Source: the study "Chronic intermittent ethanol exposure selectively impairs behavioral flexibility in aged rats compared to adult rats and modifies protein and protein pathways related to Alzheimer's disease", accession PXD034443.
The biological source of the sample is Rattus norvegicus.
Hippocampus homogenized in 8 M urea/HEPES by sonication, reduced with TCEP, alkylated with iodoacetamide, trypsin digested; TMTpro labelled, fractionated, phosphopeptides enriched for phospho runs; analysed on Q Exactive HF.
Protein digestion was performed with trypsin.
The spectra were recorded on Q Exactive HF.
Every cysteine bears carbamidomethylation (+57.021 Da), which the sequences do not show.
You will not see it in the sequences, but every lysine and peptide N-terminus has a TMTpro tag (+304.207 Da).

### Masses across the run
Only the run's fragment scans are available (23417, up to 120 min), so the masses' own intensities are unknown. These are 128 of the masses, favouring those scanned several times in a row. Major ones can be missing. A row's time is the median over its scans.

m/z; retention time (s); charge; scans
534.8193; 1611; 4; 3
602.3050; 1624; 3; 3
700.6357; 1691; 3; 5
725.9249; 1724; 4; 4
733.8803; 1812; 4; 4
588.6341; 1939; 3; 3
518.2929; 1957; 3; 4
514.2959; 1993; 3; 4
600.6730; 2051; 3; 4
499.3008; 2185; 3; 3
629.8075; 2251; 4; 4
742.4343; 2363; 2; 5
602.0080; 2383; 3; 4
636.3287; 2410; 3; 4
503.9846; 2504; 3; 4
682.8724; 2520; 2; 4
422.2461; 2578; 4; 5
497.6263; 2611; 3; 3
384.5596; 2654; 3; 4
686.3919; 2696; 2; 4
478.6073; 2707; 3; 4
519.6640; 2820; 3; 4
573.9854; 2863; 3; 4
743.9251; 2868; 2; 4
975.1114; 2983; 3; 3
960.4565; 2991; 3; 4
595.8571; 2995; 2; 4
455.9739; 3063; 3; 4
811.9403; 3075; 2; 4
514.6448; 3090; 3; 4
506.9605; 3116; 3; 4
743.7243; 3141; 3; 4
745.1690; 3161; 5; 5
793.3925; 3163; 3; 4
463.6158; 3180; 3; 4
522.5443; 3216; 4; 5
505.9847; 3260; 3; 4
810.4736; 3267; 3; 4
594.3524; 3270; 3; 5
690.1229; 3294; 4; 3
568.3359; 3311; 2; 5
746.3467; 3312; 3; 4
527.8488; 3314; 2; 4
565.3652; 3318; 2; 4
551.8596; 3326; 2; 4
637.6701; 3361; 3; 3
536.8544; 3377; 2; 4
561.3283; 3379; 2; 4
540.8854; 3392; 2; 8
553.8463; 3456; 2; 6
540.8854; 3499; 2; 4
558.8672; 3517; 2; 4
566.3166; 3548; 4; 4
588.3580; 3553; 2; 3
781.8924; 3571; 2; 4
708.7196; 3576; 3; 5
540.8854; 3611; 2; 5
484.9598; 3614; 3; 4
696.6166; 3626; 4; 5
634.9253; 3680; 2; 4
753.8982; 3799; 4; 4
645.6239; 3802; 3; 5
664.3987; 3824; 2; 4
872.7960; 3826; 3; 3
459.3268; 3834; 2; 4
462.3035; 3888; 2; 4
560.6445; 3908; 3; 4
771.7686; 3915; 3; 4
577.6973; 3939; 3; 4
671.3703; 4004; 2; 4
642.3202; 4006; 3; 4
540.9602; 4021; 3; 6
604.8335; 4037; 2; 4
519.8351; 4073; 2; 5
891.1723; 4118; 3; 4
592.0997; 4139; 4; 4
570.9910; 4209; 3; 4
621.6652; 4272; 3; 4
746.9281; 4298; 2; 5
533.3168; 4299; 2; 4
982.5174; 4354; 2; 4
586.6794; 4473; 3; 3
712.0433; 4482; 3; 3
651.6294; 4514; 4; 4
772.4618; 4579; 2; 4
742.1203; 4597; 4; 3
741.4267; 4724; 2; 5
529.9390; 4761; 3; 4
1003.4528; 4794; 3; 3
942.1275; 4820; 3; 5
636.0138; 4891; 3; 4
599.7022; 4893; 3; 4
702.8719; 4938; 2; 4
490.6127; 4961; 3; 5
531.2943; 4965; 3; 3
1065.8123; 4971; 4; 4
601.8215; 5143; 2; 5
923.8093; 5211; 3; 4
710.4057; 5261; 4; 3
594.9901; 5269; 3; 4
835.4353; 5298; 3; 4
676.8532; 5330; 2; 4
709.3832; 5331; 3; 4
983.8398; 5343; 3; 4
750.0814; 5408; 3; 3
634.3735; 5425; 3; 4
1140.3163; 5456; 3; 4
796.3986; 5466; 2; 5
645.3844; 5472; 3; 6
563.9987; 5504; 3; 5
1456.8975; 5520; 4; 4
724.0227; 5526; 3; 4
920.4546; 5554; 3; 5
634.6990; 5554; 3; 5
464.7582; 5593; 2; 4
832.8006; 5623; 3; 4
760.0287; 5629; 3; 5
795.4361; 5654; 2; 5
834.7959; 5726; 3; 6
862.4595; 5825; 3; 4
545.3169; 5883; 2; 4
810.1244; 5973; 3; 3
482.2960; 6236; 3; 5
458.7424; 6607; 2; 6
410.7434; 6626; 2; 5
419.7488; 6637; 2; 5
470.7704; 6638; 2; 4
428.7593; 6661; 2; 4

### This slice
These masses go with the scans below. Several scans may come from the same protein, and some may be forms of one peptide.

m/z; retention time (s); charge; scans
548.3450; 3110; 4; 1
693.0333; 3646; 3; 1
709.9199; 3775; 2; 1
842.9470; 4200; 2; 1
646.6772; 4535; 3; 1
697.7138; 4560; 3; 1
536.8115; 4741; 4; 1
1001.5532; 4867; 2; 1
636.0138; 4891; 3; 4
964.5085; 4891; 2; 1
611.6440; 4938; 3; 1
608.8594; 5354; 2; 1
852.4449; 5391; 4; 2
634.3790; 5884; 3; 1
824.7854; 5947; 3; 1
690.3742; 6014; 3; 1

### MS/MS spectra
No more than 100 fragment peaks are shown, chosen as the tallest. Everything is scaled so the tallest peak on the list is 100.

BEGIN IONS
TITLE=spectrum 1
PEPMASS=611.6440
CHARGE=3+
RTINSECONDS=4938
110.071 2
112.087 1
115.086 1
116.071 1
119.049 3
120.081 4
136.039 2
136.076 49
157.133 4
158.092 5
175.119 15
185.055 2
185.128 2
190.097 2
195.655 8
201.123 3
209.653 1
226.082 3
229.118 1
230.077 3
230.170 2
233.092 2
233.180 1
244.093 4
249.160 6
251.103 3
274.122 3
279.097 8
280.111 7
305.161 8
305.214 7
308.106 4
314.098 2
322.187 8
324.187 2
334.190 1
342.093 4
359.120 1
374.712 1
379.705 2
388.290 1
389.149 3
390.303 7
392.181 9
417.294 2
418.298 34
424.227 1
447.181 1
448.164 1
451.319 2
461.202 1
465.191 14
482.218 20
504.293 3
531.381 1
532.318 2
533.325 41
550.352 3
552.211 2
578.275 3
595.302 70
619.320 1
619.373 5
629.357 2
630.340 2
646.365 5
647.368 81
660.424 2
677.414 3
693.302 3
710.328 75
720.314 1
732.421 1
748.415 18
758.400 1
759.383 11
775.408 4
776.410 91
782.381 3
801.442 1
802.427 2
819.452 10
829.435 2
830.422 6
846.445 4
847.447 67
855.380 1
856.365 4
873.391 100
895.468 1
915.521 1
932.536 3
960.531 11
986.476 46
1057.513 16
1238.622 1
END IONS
Ranking:
#1 IDNEALYDICFR - 99%
Interpreted peaks: {"112.09": "imm R-NH3", "120.08": "imm F", "136.08": "imm Y", "157.13": "int(AL-CO)", "158.09": "y1-NH3", "175.12": "y1", "185.13": "int(AL)", "201.12": "int(DI-CO)", "226.08": "int(NE-H2O)", "229.12": "int(DI)", "230.08": "int(DN)", "244.09": "int(NE)", "251.10": "int(YD-CO)", "274.12": "int(IC)", "279.10": "int(YD)", "280.11": "int(CF-CO)", "305.16": "y2-NH3", "305.21": "cleaved tag", "308.11": "int(CF)", "322.19": "y2", "359.12": "int(DNE)", "389.15": "int(DIC)", "390.30": "a1", "392.18": "int(LYD)", "418.30": "b1", "465.19": "y3-NH3", "482.22": "y3", "533.33": "b2", "552.21": "int(YDIC)", "578.28": "y4-NH3", "595.30": "y4", "619.37": "a3", "629.36": "b3-H2O", "630.34": "b3-NH3", "647.37": "b3", "693.30": "y5-NH3", "710.33": "y5", "748.42": "a4", "758.40": "b4-H2O", "759.38": "b4-NH3", "776.41": "b4", "819.45": "a5", "829.44": "b5-H2O", "830.42": "b5-NH3", "847.45": "b5", "855.38": "y6-H2O", "856.37": "y6-NH3", "873.39": "y6", "932.54": "a6", "960.53": "b6", "986.48": "y7", "1057.51": "y8", "1238.62": "b8"}

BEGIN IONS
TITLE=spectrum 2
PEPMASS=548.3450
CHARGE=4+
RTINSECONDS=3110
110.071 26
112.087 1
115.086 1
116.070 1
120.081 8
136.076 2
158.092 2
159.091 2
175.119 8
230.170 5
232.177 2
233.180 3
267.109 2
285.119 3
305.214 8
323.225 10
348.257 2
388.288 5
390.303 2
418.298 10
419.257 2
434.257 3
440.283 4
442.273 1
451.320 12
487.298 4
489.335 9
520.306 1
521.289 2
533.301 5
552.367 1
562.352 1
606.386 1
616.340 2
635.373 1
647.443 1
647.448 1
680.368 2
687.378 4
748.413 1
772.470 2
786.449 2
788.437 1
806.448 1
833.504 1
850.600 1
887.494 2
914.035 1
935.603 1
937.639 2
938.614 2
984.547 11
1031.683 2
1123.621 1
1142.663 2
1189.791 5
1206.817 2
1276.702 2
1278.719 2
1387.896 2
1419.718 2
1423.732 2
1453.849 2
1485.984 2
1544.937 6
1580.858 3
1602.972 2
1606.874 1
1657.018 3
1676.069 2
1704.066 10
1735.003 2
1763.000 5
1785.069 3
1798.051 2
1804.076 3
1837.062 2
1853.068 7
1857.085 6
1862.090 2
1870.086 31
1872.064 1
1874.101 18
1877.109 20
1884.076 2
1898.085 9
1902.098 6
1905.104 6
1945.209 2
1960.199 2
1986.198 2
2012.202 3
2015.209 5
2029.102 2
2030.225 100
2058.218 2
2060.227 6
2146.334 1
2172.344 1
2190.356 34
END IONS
Ranking:
#1 KLSLRPTVAELQAR - 90%
Interpreted peaks: {"112.09": "imm R-NH3", "158.09": "y1-NH3", "175.12": "y1", "305.21": "cleaved tag", "487.30": "y4", "606.39": "b11+++", "616.34": "y5", "687.38": "y6", "786.45": "y7", "850.60": "b2", "887.49": "y8", "937.64": "b3", "984.55": "y9", "1123.62": "y10-NH3", "1189.79": "b5-NH3", "1206.82": "b5", "1387.90": "b7-NH3", "1453.85": "y13", "1485.98": "b8-H2O", "1676.07": "a10", "1704.07": "b10", "1945.21": "b12", "2190.36": "p"}

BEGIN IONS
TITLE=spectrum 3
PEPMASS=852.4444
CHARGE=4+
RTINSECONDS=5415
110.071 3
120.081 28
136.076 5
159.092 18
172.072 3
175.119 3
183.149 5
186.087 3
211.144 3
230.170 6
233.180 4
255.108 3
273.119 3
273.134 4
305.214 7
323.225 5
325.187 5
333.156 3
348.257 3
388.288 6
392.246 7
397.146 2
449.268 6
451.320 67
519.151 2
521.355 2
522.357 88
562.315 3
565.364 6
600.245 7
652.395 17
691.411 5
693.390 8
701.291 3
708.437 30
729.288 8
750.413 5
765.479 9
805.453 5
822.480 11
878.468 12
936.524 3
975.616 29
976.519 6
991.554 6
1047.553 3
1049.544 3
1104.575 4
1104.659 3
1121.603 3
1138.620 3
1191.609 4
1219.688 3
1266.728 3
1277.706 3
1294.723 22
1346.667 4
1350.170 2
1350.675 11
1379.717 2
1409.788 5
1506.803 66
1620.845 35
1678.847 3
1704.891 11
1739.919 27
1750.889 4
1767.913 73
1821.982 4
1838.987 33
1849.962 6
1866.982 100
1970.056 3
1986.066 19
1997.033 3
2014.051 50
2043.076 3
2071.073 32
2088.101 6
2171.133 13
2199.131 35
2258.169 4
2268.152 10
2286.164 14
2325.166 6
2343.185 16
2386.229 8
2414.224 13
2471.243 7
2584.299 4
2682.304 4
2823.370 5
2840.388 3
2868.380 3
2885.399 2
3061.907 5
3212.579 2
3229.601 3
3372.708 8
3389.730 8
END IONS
Ranking:
#1 SGPFGQIFRPDNFVFGQSGAGNNWAK - 99%
Interpreted peaks: {"120.08": "imm F", "159.09": "imm W", "172.07": "int(GN)", "186.09": "int(GQ)", "255.11": "int(GQS-H2O)", "273.12": "int(GQS)", "305.21": "cleaved tag", "333.16": "int(FGQ)", "392.25": "b1", "449.27": "b2", "451.32": "y1", "522.36": "y2", "691.41": "y3-NH3", "693.39": "b4", "708.44": "y3", "750.41": "b5", "805.45": "y4-NH3", "822.48": "y4", "878.47": "b6", "936.52": "y5", "976.52": "y6-NH3", "991.55": "b7", "1047.55": "y7-NH3", "1104.58": "y8-NH3", "1121.60": "y8", "1138.62": "b8", "1191.61": "y9-NH3", "1266.73": "a9", "1277.71": "b9-NH3", "1294.72": "b9", "1350.17": "b23++", "1506.80": "b11", "1620.85": "b12", "1739.92": "a13", "1750.89": "b13-NH3", "1767.91": "b13", "1838.99": "a14", "1849.96": "b14-NH3", "1866.98": "b14", "1986.07": "a15", "1997.03": "b15-NH3", "2014.05": "b15", "2043.08": "a16", "2071.07": "b16", "2171.13": "a17", "2199.13": "b17", "2258.17": "a18", "2268.15": "b18-H2O", "2286.16": "b18", "2325.17": "b19-H2O", "2343.19": "b19", "2386.23": "a20", "2414.22": "b20", "2471.24": "b21", "2682.30": "b23-NH3", "2868.38": "b24-NH3", "2885.40": "b24"}

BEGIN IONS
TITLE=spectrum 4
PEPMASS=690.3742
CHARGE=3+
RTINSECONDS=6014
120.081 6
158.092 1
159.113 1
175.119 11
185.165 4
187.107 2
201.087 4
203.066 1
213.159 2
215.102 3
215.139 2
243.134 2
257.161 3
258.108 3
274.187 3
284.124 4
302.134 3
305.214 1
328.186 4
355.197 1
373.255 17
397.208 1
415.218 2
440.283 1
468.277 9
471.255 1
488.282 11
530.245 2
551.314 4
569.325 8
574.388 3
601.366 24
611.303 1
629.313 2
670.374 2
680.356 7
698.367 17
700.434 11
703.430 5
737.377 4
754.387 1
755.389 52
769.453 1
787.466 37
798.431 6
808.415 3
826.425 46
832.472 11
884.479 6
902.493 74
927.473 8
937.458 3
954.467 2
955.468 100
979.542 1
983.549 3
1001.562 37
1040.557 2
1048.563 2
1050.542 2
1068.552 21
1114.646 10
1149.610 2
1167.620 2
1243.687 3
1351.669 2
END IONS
Ranking:
#1 YTEGAELVDSVLDVVR - 99%
Interpreted peaks: {"158.09": "y1-NH3", "159.11": "int(SV-CO)", "175.12": "y1", "185.17": "int(LV-CO)", "187.11": "int(SV)", "201.09": "int(AE)", "203.07": "int(DS)", "213.16": "int(LV)", "215.10": "int(VD)", "215.14": "int(EL-CO)", "243.13": "int(EL)", "257.16": "y2-NH3", "258.11": "int(EGA)", "274.19": "y2", "284.12": "int(VDS-H2O)", "302.13": "int(VDS)", "305.21": "cleaved tag", "328.19": "int(LVD)", "373.26": "y3", "415.22": "int(LVDS)", "440.28": "a1", "468.28": "b1", "471.26": "y4-NH3", "488.28": "y4", "551.31": "b2-H2O", "569.33": "b2", "601.37": "y5", "670.37": "a3", "680.36": "b3-H2O", "698.37": "b3", "700.43": "y6", "737.38": "b4-H2O", "755.39": "b4", "769.45": "y7-H2O", "787.47": "y7", "798.43": "a5", "808.42": "b5-H2O", "826.43": "b5", "884.48": "y8-H2O", "902.49": "y8", "927.47": "a6", "937.46": "b6-H2O", "955.47": "b6", "983.55": "y9-H2O", "1001.56": "y9", "1040.56": "a7", "1050.54": "b7-H2O", "1068.55": "b7", "1114.65": "y10", "1149.61": "b8-H2O", "1167.62": "b8", "1243.69": "y11", "1351.67": "b10-H2O"}

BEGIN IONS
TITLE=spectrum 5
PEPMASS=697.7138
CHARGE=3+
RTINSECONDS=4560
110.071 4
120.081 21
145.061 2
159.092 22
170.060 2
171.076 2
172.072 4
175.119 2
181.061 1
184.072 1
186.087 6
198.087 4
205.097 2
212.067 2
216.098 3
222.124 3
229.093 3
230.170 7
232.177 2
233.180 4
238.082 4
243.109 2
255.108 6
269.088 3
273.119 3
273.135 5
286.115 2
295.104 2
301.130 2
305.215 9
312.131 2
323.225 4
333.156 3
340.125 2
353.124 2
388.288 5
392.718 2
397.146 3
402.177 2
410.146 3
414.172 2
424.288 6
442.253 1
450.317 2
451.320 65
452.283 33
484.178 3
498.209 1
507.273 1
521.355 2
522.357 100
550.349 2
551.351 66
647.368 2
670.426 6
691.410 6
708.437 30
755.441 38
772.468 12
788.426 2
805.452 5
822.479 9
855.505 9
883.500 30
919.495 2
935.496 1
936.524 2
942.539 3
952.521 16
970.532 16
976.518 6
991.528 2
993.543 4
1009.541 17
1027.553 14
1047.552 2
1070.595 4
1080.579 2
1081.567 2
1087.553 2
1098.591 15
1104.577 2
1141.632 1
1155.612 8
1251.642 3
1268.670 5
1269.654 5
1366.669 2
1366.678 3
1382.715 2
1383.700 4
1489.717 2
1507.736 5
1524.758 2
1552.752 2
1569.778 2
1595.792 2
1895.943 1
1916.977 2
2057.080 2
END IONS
Compared with scan 3, this peptide measures about 1315.63 Da lighter. The peaks in common include scan 3's y1, y2, y3, y4 and y5. Shifted by that mass: that scan's b13 to 452.28 (b1 here), b14 to 551.35 (b2 here), b16 to 755.44 (b4 here), b17 to 883.50 (b5 here), b18 to 970.53 (b6 here).
Ranking:
#1 FVFGQSGAGNNWAK - 99%
Interpreted peaks: {"120.08": "imm F", "145.06": "int(SG)", "159.09": "imm W", "172.07": "int(GN)", "186.09": "int(GQ)", "198.09": "int(QS-H2O)", "205.10": "int(FG)", "216.10": "int(QS)", "229.09": "int(NN)", "243.11": "int(AGN)", "255.11": "int(GQS-H2O)", "273.12": "int(GQS)", "273.14": "int(NW-CO)", "286.12": "int(GNN)", "301.13": "int(NW)", "305.22": "cleaved tag", "333.16": "int(FGQ)", "424.29": "a1", "451.32": "y1", "452.28": "b1", "522.36": "y2", "551.35": "b2", "670.43": "a3", "691.41": "y3-NH3", "708.44": "y3", "755.44": "b4", "805.45": "y4-NH3", "822.48": "y4", "855.51": "a5", "883.50": "b5", "919.50": "y5-NH3", "936.52": "y5", "942.54": "a6", "952.52": "b6-H2O", "970.53": "b6", "976.52": "y6-NH3", "993.54": "y6", "1009.54": "b7-H2O", "1027.55": "b7", "1047.55": "y7-NH3", "1070.60": "a8", "1080.58": "b8-H2O", "1081.57": "b8-NH3", "1098.59": "b8", "1104.58": "y8-NH3", "1155.61": "b9", "1251.64": "b10-H2O", "1269.65": "b10", "1366.67": "b11-NH3", "1383.70": "b11", "1552.75": "b12-NH3", "1569.78": "b12"}

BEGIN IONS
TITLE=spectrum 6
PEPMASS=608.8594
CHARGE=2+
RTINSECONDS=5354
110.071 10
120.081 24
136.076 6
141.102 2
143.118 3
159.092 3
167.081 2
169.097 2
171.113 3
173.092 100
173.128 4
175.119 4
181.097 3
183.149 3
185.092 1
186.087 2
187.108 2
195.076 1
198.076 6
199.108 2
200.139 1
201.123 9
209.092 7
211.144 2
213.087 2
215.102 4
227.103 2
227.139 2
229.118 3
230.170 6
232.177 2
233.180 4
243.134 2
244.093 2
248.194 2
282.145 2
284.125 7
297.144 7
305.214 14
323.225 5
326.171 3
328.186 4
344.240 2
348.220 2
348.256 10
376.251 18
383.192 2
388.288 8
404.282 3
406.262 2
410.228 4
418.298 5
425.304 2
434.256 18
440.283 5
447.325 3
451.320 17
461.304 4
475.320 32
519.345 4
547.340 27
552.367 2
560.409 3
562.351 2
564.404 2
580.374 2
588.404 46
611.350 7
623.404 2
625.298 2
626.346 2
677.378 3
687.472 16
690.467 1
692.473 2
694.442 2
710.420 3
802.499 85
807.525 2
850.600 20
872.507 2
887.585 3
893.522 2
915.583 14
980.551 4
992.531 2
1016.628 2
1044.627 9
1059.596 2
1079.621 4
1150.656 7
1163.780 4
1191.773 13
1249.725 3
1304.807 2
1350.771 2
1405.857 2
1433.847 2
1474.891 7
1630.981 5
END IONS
Ranking:
#1 AVLVDLEPG - 99%
Interpreted peaks: {"173.09": "y2", "187.11": "int(VD-CO)", "199.11": "int(EP-CO)", "201.12": "int(DL-CO)", "209.09": "int(EP-H2O)", "215.10": "int(VD)", "227.10": "int(EP)", "229.12": "int(DL)", "243.13": "int(LE)", "284.13": "y3-H2O", "305.21": "cleaved tag", "328.19": "int(LVD)", "348.26": "a1", "376.25": "b1", "447.33": "a2", "475.32": "b2", "560.41": "a3", "588.40": "b3", "687.47": "b4", "802.50": "b5", "887.59": "a6", "915.58": "b6", "1016.63": "a7", "1044.63": "b7"}

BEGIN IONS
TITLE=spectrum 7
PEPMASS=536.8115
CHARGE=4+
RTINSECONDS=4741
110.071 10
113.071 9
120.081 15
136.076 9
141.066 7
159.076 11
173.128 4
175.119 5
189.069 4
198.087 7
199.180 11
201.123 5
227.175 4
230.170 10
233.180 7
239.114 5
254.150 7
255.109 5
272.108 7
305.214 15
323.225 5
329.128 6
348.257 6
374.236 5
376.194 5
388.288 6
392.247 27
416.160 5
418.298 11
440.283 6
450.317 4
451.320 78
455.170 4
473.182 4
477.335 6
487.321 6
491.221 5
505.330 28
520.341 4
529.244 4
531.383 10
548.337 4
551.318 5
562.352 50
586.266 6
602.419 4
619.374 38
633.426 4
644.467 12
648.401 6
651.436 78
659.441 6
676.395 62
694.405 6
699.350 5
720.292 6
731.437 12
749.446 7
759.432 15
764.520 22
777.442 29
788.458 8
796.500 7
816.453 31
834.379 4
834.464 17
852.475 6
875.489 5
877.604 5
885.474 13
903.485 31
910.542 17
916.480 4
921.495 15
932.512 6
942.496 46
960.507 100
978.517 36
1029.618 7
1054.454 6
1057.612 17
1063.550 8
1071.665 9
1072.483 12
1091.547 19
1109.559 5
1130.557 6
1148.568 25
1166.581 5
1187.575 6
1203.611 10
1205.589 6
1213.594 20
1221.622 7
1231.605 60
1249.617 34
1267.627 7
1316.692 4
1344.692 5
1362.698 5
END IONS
Ranking:
#1 SLGGGTGSGMGTLLISK - 99%
Interpreted peaks: {"141.07": "int(GT-H2O)", "159.08": "int(GT)", "173.13": "int(IS-CO)", "189.07": "int(GM)", "199.18": "int(LL-CO)", "201.12": "int(IS)", "227.18": "int(LL)", "305.21": "cleaved tag", "392.25": "b1", "451.32": "y1", "477.34": "a2", "487.32": "b2-H2O", "505.33": "b2", "520.34": "y2-H2O", "562.35": "b3", "619.37": "b4", "633.43": "y3-H2O", "648.40": "a5", "651.44": "y3", "676.40": "b5", "749.45": "a6", "759.43": "b6-H2O", "764.52": "y4", "777.44": "b6", "816.45": "b7-H2O", "834.46": "b7", "877.60": "y5", "903.49": "b8-H2O", "921.50": "b8", "960.51": "b9-H2O", "978.52": "b9", "1091.55": "b10-H2O", "1109.56": "b10", "1148.57": "b11-H2O", "1166.58": "b11", "1249.62": "b12-H2O", "1267.63": "b12", "1362.70": "b13-H2O"}

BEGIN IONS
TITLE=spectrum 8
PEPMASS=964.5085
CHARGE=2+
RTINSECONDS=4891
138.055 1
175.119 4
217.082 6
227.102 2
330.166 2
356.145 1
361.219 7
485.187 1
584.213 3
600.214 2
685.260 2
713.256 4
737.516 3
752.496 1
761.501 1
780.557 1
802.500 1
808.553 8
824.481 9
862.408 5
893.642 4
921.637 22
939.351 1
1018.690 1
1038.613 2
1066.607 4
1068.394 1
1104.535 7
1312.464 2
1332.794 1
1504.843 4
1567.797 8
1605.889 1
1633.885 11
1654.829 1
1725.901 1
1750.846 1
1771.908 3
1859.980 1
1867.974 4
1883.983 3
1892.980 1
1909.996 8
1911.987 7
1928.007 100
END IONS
Ranking:
#1 AVLVDLEPGTMDSVR plus a sodium ion in place of a proton (+21.982 Da), site not determined - 40%
Interpreted peaks: {"175.12": "y1", "361.22": "y3", "824.48": "b5", "862.41": "y8", "1038.61": "a7", "1066.61": "b7", "1104.54": "y10", "1567.80": "b12", "1654.83": "b13", "1928.01": "p"}

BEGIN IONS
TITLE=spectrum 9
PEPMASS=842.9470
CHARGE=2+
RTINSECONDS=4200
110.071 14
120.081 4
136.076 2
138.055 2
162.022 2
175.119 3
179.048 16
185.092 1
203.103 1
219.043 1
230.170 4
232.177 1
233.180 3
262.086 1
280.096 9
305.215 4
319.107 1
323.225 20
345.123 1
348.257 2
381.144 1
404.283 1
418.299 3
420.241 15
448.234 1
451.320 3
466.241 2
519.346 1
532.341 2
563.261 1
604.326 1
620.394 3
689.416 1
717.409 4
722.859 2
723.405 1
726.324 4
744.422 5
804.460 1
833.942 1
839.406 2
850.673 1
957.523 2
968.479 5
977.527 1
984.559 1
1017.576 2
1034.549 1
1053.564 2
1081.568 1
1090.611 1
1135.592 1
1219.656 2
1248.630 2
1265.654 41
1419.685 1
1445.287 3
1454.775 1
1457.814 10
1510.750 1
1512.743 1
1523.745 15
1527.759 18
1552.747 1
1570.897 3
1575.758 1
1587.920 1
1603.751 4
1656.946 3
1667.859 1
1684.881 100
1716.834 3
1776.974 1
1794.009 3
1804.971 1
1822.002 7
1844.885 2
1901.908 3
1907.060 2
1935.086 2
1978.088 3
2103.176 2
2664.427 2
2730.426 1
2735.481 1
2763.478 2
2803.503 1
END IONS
Ranking:
#1 DPSLPYLEQYR - 99%
Interpreted peaks: {"136.08": "imm Y", "175.12": "y1", "305.22": "cleaved tag", "420.24": "b1", "466.24": "y3", "604.33": "b3", "689.42": "a4", "717.41": "b4", "833.94": "p-H2O++", "968.48": "y7", "977.53": "b6", "1081.57": "y8", "1090.61": "b7", "1219.66": "b8", "1248.63": "y10-NH3", "1265.65": "y10", "1684.88": "p"}

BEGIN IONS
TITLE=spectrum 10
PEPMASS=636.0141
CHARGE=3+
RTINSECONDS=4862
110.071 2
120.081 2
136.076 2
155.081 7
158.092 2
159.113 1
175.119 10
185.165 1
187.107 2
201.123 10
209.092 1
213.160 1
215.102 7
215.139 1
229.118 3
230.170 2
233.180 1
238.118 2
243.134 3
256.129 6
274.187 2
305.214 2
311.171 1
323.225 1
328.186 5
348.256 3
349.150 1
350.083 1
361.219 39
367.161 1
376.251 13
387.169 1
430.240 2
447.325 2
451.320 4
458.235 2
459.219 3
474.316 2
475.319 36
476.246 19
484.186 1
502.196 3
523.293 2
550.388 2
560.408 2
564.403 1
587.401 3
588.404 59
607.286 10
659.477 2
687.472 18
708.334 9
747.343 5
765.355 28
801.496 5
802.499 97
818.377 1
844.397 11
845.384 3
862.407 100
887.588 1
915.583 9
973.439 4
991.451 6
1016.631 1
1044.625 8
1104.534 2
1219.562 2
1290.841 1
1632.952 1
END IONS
Against scan 6, this peptide measures about 689.32 Da heavier. Shared peaks include scan 6's b1, b2, b3, b4, b5, b6 and b7. Moved by the same mass: scan 6's y2 to 862.41 (y8 here).
Ranking:
#1 AVLVDLEPGTMDSVR - 99%
Interpreted peaks: {"155.08": "int(PG)", "158.09": "y1-NH3", "159.11": "int(SV-CO)", "175.12": "y1", "185.17": "int(VL-CO)", "187.11": "int(SV)", "201.12": "int(DL-CO)", "213.16": "int(VL)", "215.10": "int(VD)", "215.14": "int(LE-CO)", "229.12": "int(DL)", "238.12": "int(PGT-H2O)", "243.13": "int(LE)", "256.13": "int(PGT)", "274.19": "y2", "305.21": "cleaved tag", "328.19": "int(LVD)", "348.26": "a1", "361.22": "y3", "376.25": "b1", "387.17": "int(PGTM)", "447.33": "a2", "458.24": "y4-H2O", "459.22": "y4-NH3", "475.32": "b2", "476.25": "y4", "502.20": "int(PGTMD)", "560.41": "a3", "588.40": "b3", "607.29": "y5", "659.48": "a4", "687.47": "b4", "708.33": "y6", "747.34": "y7-H2O", "765.36": "y7", "802.50": "b5", "844.40": "y8-H2O", "845.38": "y8-NH3", "862.41": "y8", "887.59": "a6", "915.58": "b6", "973.44": "y9-H2O", "991.45": "y9", "1016.63": "a7", "1044.63": "b7", "1104.53": "y10", "1219.56": "y11"}

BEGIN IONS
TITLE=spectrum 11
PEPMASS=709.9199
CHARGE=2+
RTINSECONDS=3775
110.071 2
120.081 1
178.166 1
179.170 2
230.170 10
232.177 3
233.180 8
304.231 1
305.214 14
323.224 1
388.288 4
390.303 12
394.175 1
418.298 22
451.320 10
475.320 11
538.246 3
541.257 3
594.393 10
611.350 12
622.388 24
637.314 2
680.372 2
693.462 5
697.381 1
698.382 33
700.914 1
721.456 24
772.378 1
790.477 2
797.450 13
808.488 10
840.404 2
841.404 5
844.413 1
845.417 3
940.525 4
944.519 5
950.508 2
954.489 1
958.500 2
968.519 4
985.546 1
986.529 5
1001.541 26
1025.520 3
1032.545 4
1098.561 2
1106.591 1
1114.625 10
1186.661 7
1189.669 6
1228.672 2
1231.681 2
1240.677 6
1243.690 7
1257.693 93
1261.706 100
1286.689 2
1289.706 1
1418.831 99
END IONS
Ranking:
#1 LGFVSCK - 99%
Interpreted peaks: {"120.08": "imm F", "305.21": "cleaved tag", "390.30": "a1", "418.30": "b1", "451.32": "y1", "475.32": "b2", "594.39": "a3", "611.35": "y2", "622.39": "b3", "680.37": "y3-H2O", "693.46": "a4", "698.38": "y3", "700.91": "p-H2O++", "721.46": "b4", "790.48": "b5-H2O", "797.45": "y4", "808.49": "b5", "940.53": "a6", "944.52": "y5", "950.51": "b6-H2O", "968.52": "b6", "1001.54": "y6", "1418.83": "p"}

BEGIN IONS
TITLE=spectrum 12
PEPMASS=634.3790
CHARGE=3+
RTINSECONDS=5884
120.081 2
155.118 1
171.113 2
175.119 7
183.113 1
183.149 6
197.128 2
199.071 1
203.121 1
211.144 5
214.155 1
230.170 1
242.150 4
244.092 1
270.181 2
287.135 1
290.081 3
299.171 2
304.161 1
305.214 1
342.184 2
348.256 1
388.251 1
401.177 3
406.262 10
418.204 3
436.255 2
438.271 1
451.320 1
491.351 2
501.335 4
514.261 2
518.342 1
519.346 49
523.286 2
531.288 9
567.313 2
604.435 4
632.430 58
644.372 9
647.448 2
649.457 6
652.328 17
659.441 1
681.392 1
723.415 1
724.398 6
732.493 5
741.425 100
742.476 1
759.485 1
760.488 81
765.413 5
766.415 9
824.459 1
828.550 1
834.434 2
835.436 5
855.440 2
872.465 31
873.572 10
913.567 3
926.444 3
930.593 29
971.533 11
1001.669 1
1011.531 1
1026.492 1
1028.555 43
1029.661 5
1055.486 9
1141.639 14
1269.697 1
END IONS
Ranking:
#1 TLLQIGVMPLLNER - 99%
Interpreted peaks: {"171.11": "int(IG)", "175.12": "y1", "183.15": "int(PL-CO)", "211.14": "int(PL)", "214.16": "int(LQ-CO)", "242.15": "int(LQ)", "244.09": "int(NE)", "270.18": "int(IGV)", "287.14": "y2-NH3", "299.17": "int(QIG)", "304.16": "y2", "305.21": "cleaved tag", "342.18": "int(MPL)", "401.18": "y3-NH3", "406.26": "b1", "418.20": "y3", "438.27": "int(PLLN)", "491.35": "a2", "501.34": "b2-H2O", "514.26": "y4-NH3", "519.35": "b2", "531.29": "y4", "567.31": "int(PLLNE)", "604.44": "a3", "632.43": "b3", "644.37": "y5", "723.42": "y6-H2O", "724.40": "y6-NH3", "732.49": "a4", "741.43": "y6", "742.48": "b4-H2O", "760.49": "b4", "855.44": "y7-NH3", "872.47": "y7", "873.57": "b5", "913.57": "b6-NH3", "930.59": "b6", "971.53": "y8", "1001.67": "a7", "1011.53": "y9-NH3", "1028.56": "y9", "1029.66": "b7", "1141.64": "y10", "1269.70": "y11"}

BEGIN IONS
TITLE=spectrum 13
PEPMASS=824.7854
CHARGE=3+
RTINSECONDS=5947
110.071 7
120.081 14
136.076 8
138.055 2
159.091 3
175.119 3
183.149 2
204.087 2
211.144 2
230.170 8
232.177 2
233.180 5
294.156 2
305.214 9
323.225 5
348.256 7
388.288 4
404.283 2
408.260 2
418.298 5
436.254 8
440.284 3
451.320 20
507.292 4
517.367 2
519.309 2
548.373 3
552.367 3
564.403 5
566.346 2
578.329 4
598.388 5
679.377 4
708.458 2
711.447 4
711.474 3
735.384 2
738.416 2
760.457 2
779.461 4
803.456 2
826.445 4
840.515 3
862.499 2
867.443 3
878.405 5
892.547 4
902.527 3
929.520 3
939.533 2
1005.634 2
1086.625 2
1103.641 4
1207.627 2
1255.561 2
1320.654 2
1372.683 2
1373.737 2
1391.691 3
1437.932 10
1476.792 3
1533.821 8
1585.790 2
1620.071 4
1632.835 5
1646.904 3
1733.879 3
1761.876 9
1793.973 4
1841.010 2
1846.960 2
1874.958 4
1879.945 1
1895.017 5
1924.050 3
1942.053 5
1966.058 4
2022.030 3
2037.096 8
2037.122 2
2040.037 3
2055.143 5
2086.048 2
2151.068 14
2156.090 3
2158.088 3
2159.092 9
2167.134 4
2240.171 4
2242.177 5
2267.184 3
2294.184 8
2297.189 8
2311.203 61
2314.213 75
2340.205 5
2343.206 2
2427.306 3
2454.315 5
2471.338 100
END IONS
Ranking: no confident match

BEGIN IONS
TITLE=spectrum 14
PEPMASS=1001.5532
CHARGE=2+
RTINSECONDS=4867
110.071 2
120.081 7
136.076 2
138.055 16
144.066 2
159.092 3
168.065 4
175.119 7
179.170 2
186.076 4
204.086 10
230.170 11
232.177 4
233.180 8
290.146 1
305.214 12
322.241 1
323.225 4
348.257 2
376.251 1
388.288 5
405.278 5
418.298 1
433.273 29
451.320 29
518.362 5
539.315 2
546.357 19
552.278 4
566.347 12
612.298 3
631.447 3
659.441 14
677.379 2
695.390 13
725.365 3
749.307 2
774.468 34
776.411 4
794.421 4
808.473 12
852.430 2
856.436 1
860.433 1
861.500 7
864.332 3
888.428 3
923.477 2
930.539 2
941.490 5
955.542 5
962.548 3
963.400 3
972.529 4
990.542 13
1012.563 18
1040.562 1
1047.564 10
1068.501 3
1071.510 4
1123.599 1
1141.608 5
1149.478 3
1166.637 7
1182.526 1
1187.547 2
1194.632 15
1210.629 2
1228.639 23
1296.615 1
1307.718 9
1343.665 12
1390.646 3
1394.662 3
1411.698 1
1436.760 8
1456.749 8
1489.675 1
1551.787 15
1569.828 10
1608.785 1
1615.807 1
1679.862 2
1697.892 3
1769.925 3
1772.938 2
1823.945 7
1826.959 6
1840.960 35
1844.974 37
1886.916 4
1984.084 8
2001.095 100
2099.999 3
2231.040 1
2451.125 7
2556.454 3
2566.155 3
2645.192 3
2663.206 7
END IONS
Ranking:
#1 QLLDSEGFLEDK - 99%
Interpreted peaks: {"120.08": "imm F", "305.21": "cleaved tag", "405.28": "a1", "433.27": "b1", "451.32": "y1", "518.36": "a2", "546.36": "b2", "566.35": "y2", "631.45": "a3", "659.44": "b3", "677.38": "y3-H2O", "695.39": "y3", "774.47": "b4", "776.41": "y11-H2O++", "808.47": "y4", "861.50": "b5", "955.54": "y5", "962.55": "a6", "972.53": "b6-H2O", "990.54": "b6", "1012.56": "y6", "1047.56": "b7", "1123.60": "y7-H2O", "1141.61": "y7", "1166.64": "a8", "1194.63": "b8", "1210.63": "y8-H2O", "1228.64": "y8", "1307.72": "b9", "1343.67": "y9", "1436.76": "b10", "1456.75": "y10", "1551.79": "b11", "1569.83": "y11"}

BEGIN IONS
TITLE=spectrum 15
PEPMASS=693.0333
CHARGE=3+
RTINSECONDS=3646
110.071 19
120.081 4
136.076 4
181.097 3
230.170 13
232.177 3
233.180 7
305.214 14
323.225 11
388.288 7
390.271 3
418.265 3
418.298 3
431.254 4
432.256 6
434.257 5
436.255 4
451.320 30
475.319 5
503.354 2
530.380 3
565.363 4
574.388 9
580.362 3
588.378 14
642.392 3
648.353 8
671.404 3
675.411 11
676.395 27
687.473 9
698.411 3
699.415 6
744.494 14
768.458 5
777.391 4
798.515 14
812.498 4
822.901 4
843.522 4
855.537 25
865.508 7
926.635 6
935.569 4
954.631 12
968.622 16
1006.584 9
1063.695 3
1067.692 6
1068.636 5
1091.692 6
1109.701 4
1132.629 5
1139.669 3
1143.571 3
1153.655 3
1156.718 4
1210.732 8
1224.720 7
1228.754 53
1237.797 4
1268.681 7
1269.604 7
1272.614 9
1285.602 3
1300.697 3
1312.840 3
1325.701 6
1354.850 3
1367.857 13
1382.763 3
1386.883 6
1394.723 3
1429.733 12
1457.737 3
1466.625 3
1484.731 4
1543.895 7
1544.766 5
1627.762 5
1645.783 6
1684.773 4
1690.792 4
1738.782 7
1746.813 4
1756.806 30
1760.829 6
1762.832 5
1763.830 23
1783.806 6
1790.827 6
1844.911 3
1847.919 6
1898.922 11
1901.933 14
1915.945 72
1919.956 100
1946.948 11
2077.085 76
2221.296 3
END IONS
Ranking: unidentified

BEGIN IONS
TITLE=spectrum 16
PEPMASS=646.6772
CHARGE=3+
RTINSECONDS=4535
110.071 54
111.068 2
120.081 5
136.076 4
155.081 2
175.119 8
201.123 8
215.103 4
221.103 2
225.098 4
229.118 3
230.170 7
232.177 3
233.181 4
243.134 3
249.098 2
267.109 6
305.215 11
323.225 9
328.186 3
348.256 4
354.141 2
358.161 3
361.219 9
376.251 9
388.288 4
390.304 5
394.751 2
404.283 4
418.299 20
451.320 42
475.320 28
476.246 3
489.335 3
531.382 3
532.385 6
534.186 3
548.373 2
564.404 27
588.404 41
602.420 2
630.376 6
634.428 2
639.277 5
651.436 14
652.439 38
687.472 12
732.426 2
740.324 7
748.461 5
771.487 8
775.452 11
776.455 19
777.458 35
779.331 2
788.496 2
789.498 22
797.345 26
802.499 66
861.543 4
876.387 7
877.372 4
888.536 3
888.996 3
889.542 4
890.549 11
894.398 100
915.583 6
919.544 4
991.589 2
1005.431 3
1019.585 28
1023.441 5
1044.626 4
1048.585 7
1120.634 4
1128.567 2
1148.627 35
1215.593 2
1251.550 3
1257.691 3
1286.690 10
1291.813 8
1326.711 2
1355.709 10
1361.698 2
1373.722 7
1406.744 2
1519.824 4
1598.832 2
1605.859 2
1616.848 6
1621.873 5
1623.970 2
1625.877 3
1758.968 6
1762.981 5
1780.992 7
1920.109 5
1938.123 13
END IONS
Relative to scan 10, the neutral mass is about 31.99 Da heavier. The peaks in common include scan 10's b3, b4, b5, b6, b7, y1, y3 and y4. Shifted by that mass: scan 10's y5 to 639.28, y6 to 740.32, y7 to 797.35, y8 to 894.40, y9 to 1023.44.
Ranking:
#1 AVLVDLEPGTM(+31.99)DSVR - 90%
Interpreted peaks: {"175.12": "y1", "305.22": "cleaved tag", "328.19": "int(LVD)", "348.26": "a1", "358.16": "int(DLE)", "361.22": "y3", "376.25": "b1", "475.32": "b2", "476.25": "y4", "534.19": "int(PGTM(+31.99)D)", "588.40": "b3", "639.28": "y5", "687.47": "b4", "740.32": "y6", "779.33": "y7-H2O", "797.35": "y7", "802.50": "b5", "876.39": "y8-H2O", "877.37": "y8-NH3", "894.40": "y8", "915.58": "b6", "1005.43": "y9-H2O", "1023.44": "y9", "1044.63": "b7", "1251.55": "y11"}

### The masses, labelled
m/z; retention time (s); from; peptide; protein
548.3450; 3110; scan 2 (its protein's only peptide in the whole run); KLSLRPTVAELQAR; Phactr2 (rests on one peptide)
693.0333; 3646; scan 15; no label; -
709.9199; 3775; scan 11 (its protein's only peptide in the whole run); LGFVSCK; Yars1 (rests on one peptide)
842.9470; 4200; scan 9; DPSLPYLEQYR; Tbc1d9b
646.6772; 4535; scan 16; AVLVDLEPGTM(+31.99)DSVR; Tubb4b
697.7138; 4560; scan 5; FVFGQSGAGNNWAK; Tubb4b (or a close relative)
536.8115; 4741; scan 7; SLGGGTGSGMGTLLISK; Tubb4b (or a close relative)
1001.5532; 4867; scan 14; QLLDSEGFLEDK; Tbc1d9b
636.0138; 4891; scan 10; AVLVDLEPGTMDSVR; Tubb4b
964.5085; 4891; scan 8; AVLVDLEPGTMDSVR and a sodium ion in place of a proton (+21.982 Da), position not fixed by the fragments (only a guess); Tubb4b, if the peptide is right
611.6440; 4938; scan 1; IDNEALYDICFR; Tubb4b (or a close relative)
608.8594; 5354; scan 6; AVLVDLEPG; Tubb4b
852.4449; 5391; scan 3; SGPFGQIFRPDNFVFGQSGAGNNWAK; Tubb4b (or a close relative)
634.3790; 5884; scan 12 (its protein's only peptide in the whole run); TLLQIGVMPLLNER; Pltp (rests on one peptide)
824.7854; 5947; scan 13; no label; -
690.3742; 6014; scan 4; YTEGAELVDSVLDVVR; Tubb4b (or a close relative)

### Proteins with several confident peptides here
- Scans 1, 3, 4, 5, 6, 7, 10 and 16: 7 peptides of Tubulin beta-4B chain (Tubb4b, Q6P9T8). These scans cover residues 63-103, 106-121, 138-154 and 202-213 of its 445 residues. 5 of the peptides could also come from a close relative. Scan 8 may belong here too.
- Scans 9 and 14: 2 peptides of TBC1 domain family member 9B (Tbc1d9b, F1LRL4). These scans cover residues 251-262 and 849-859 of its 1263 residues.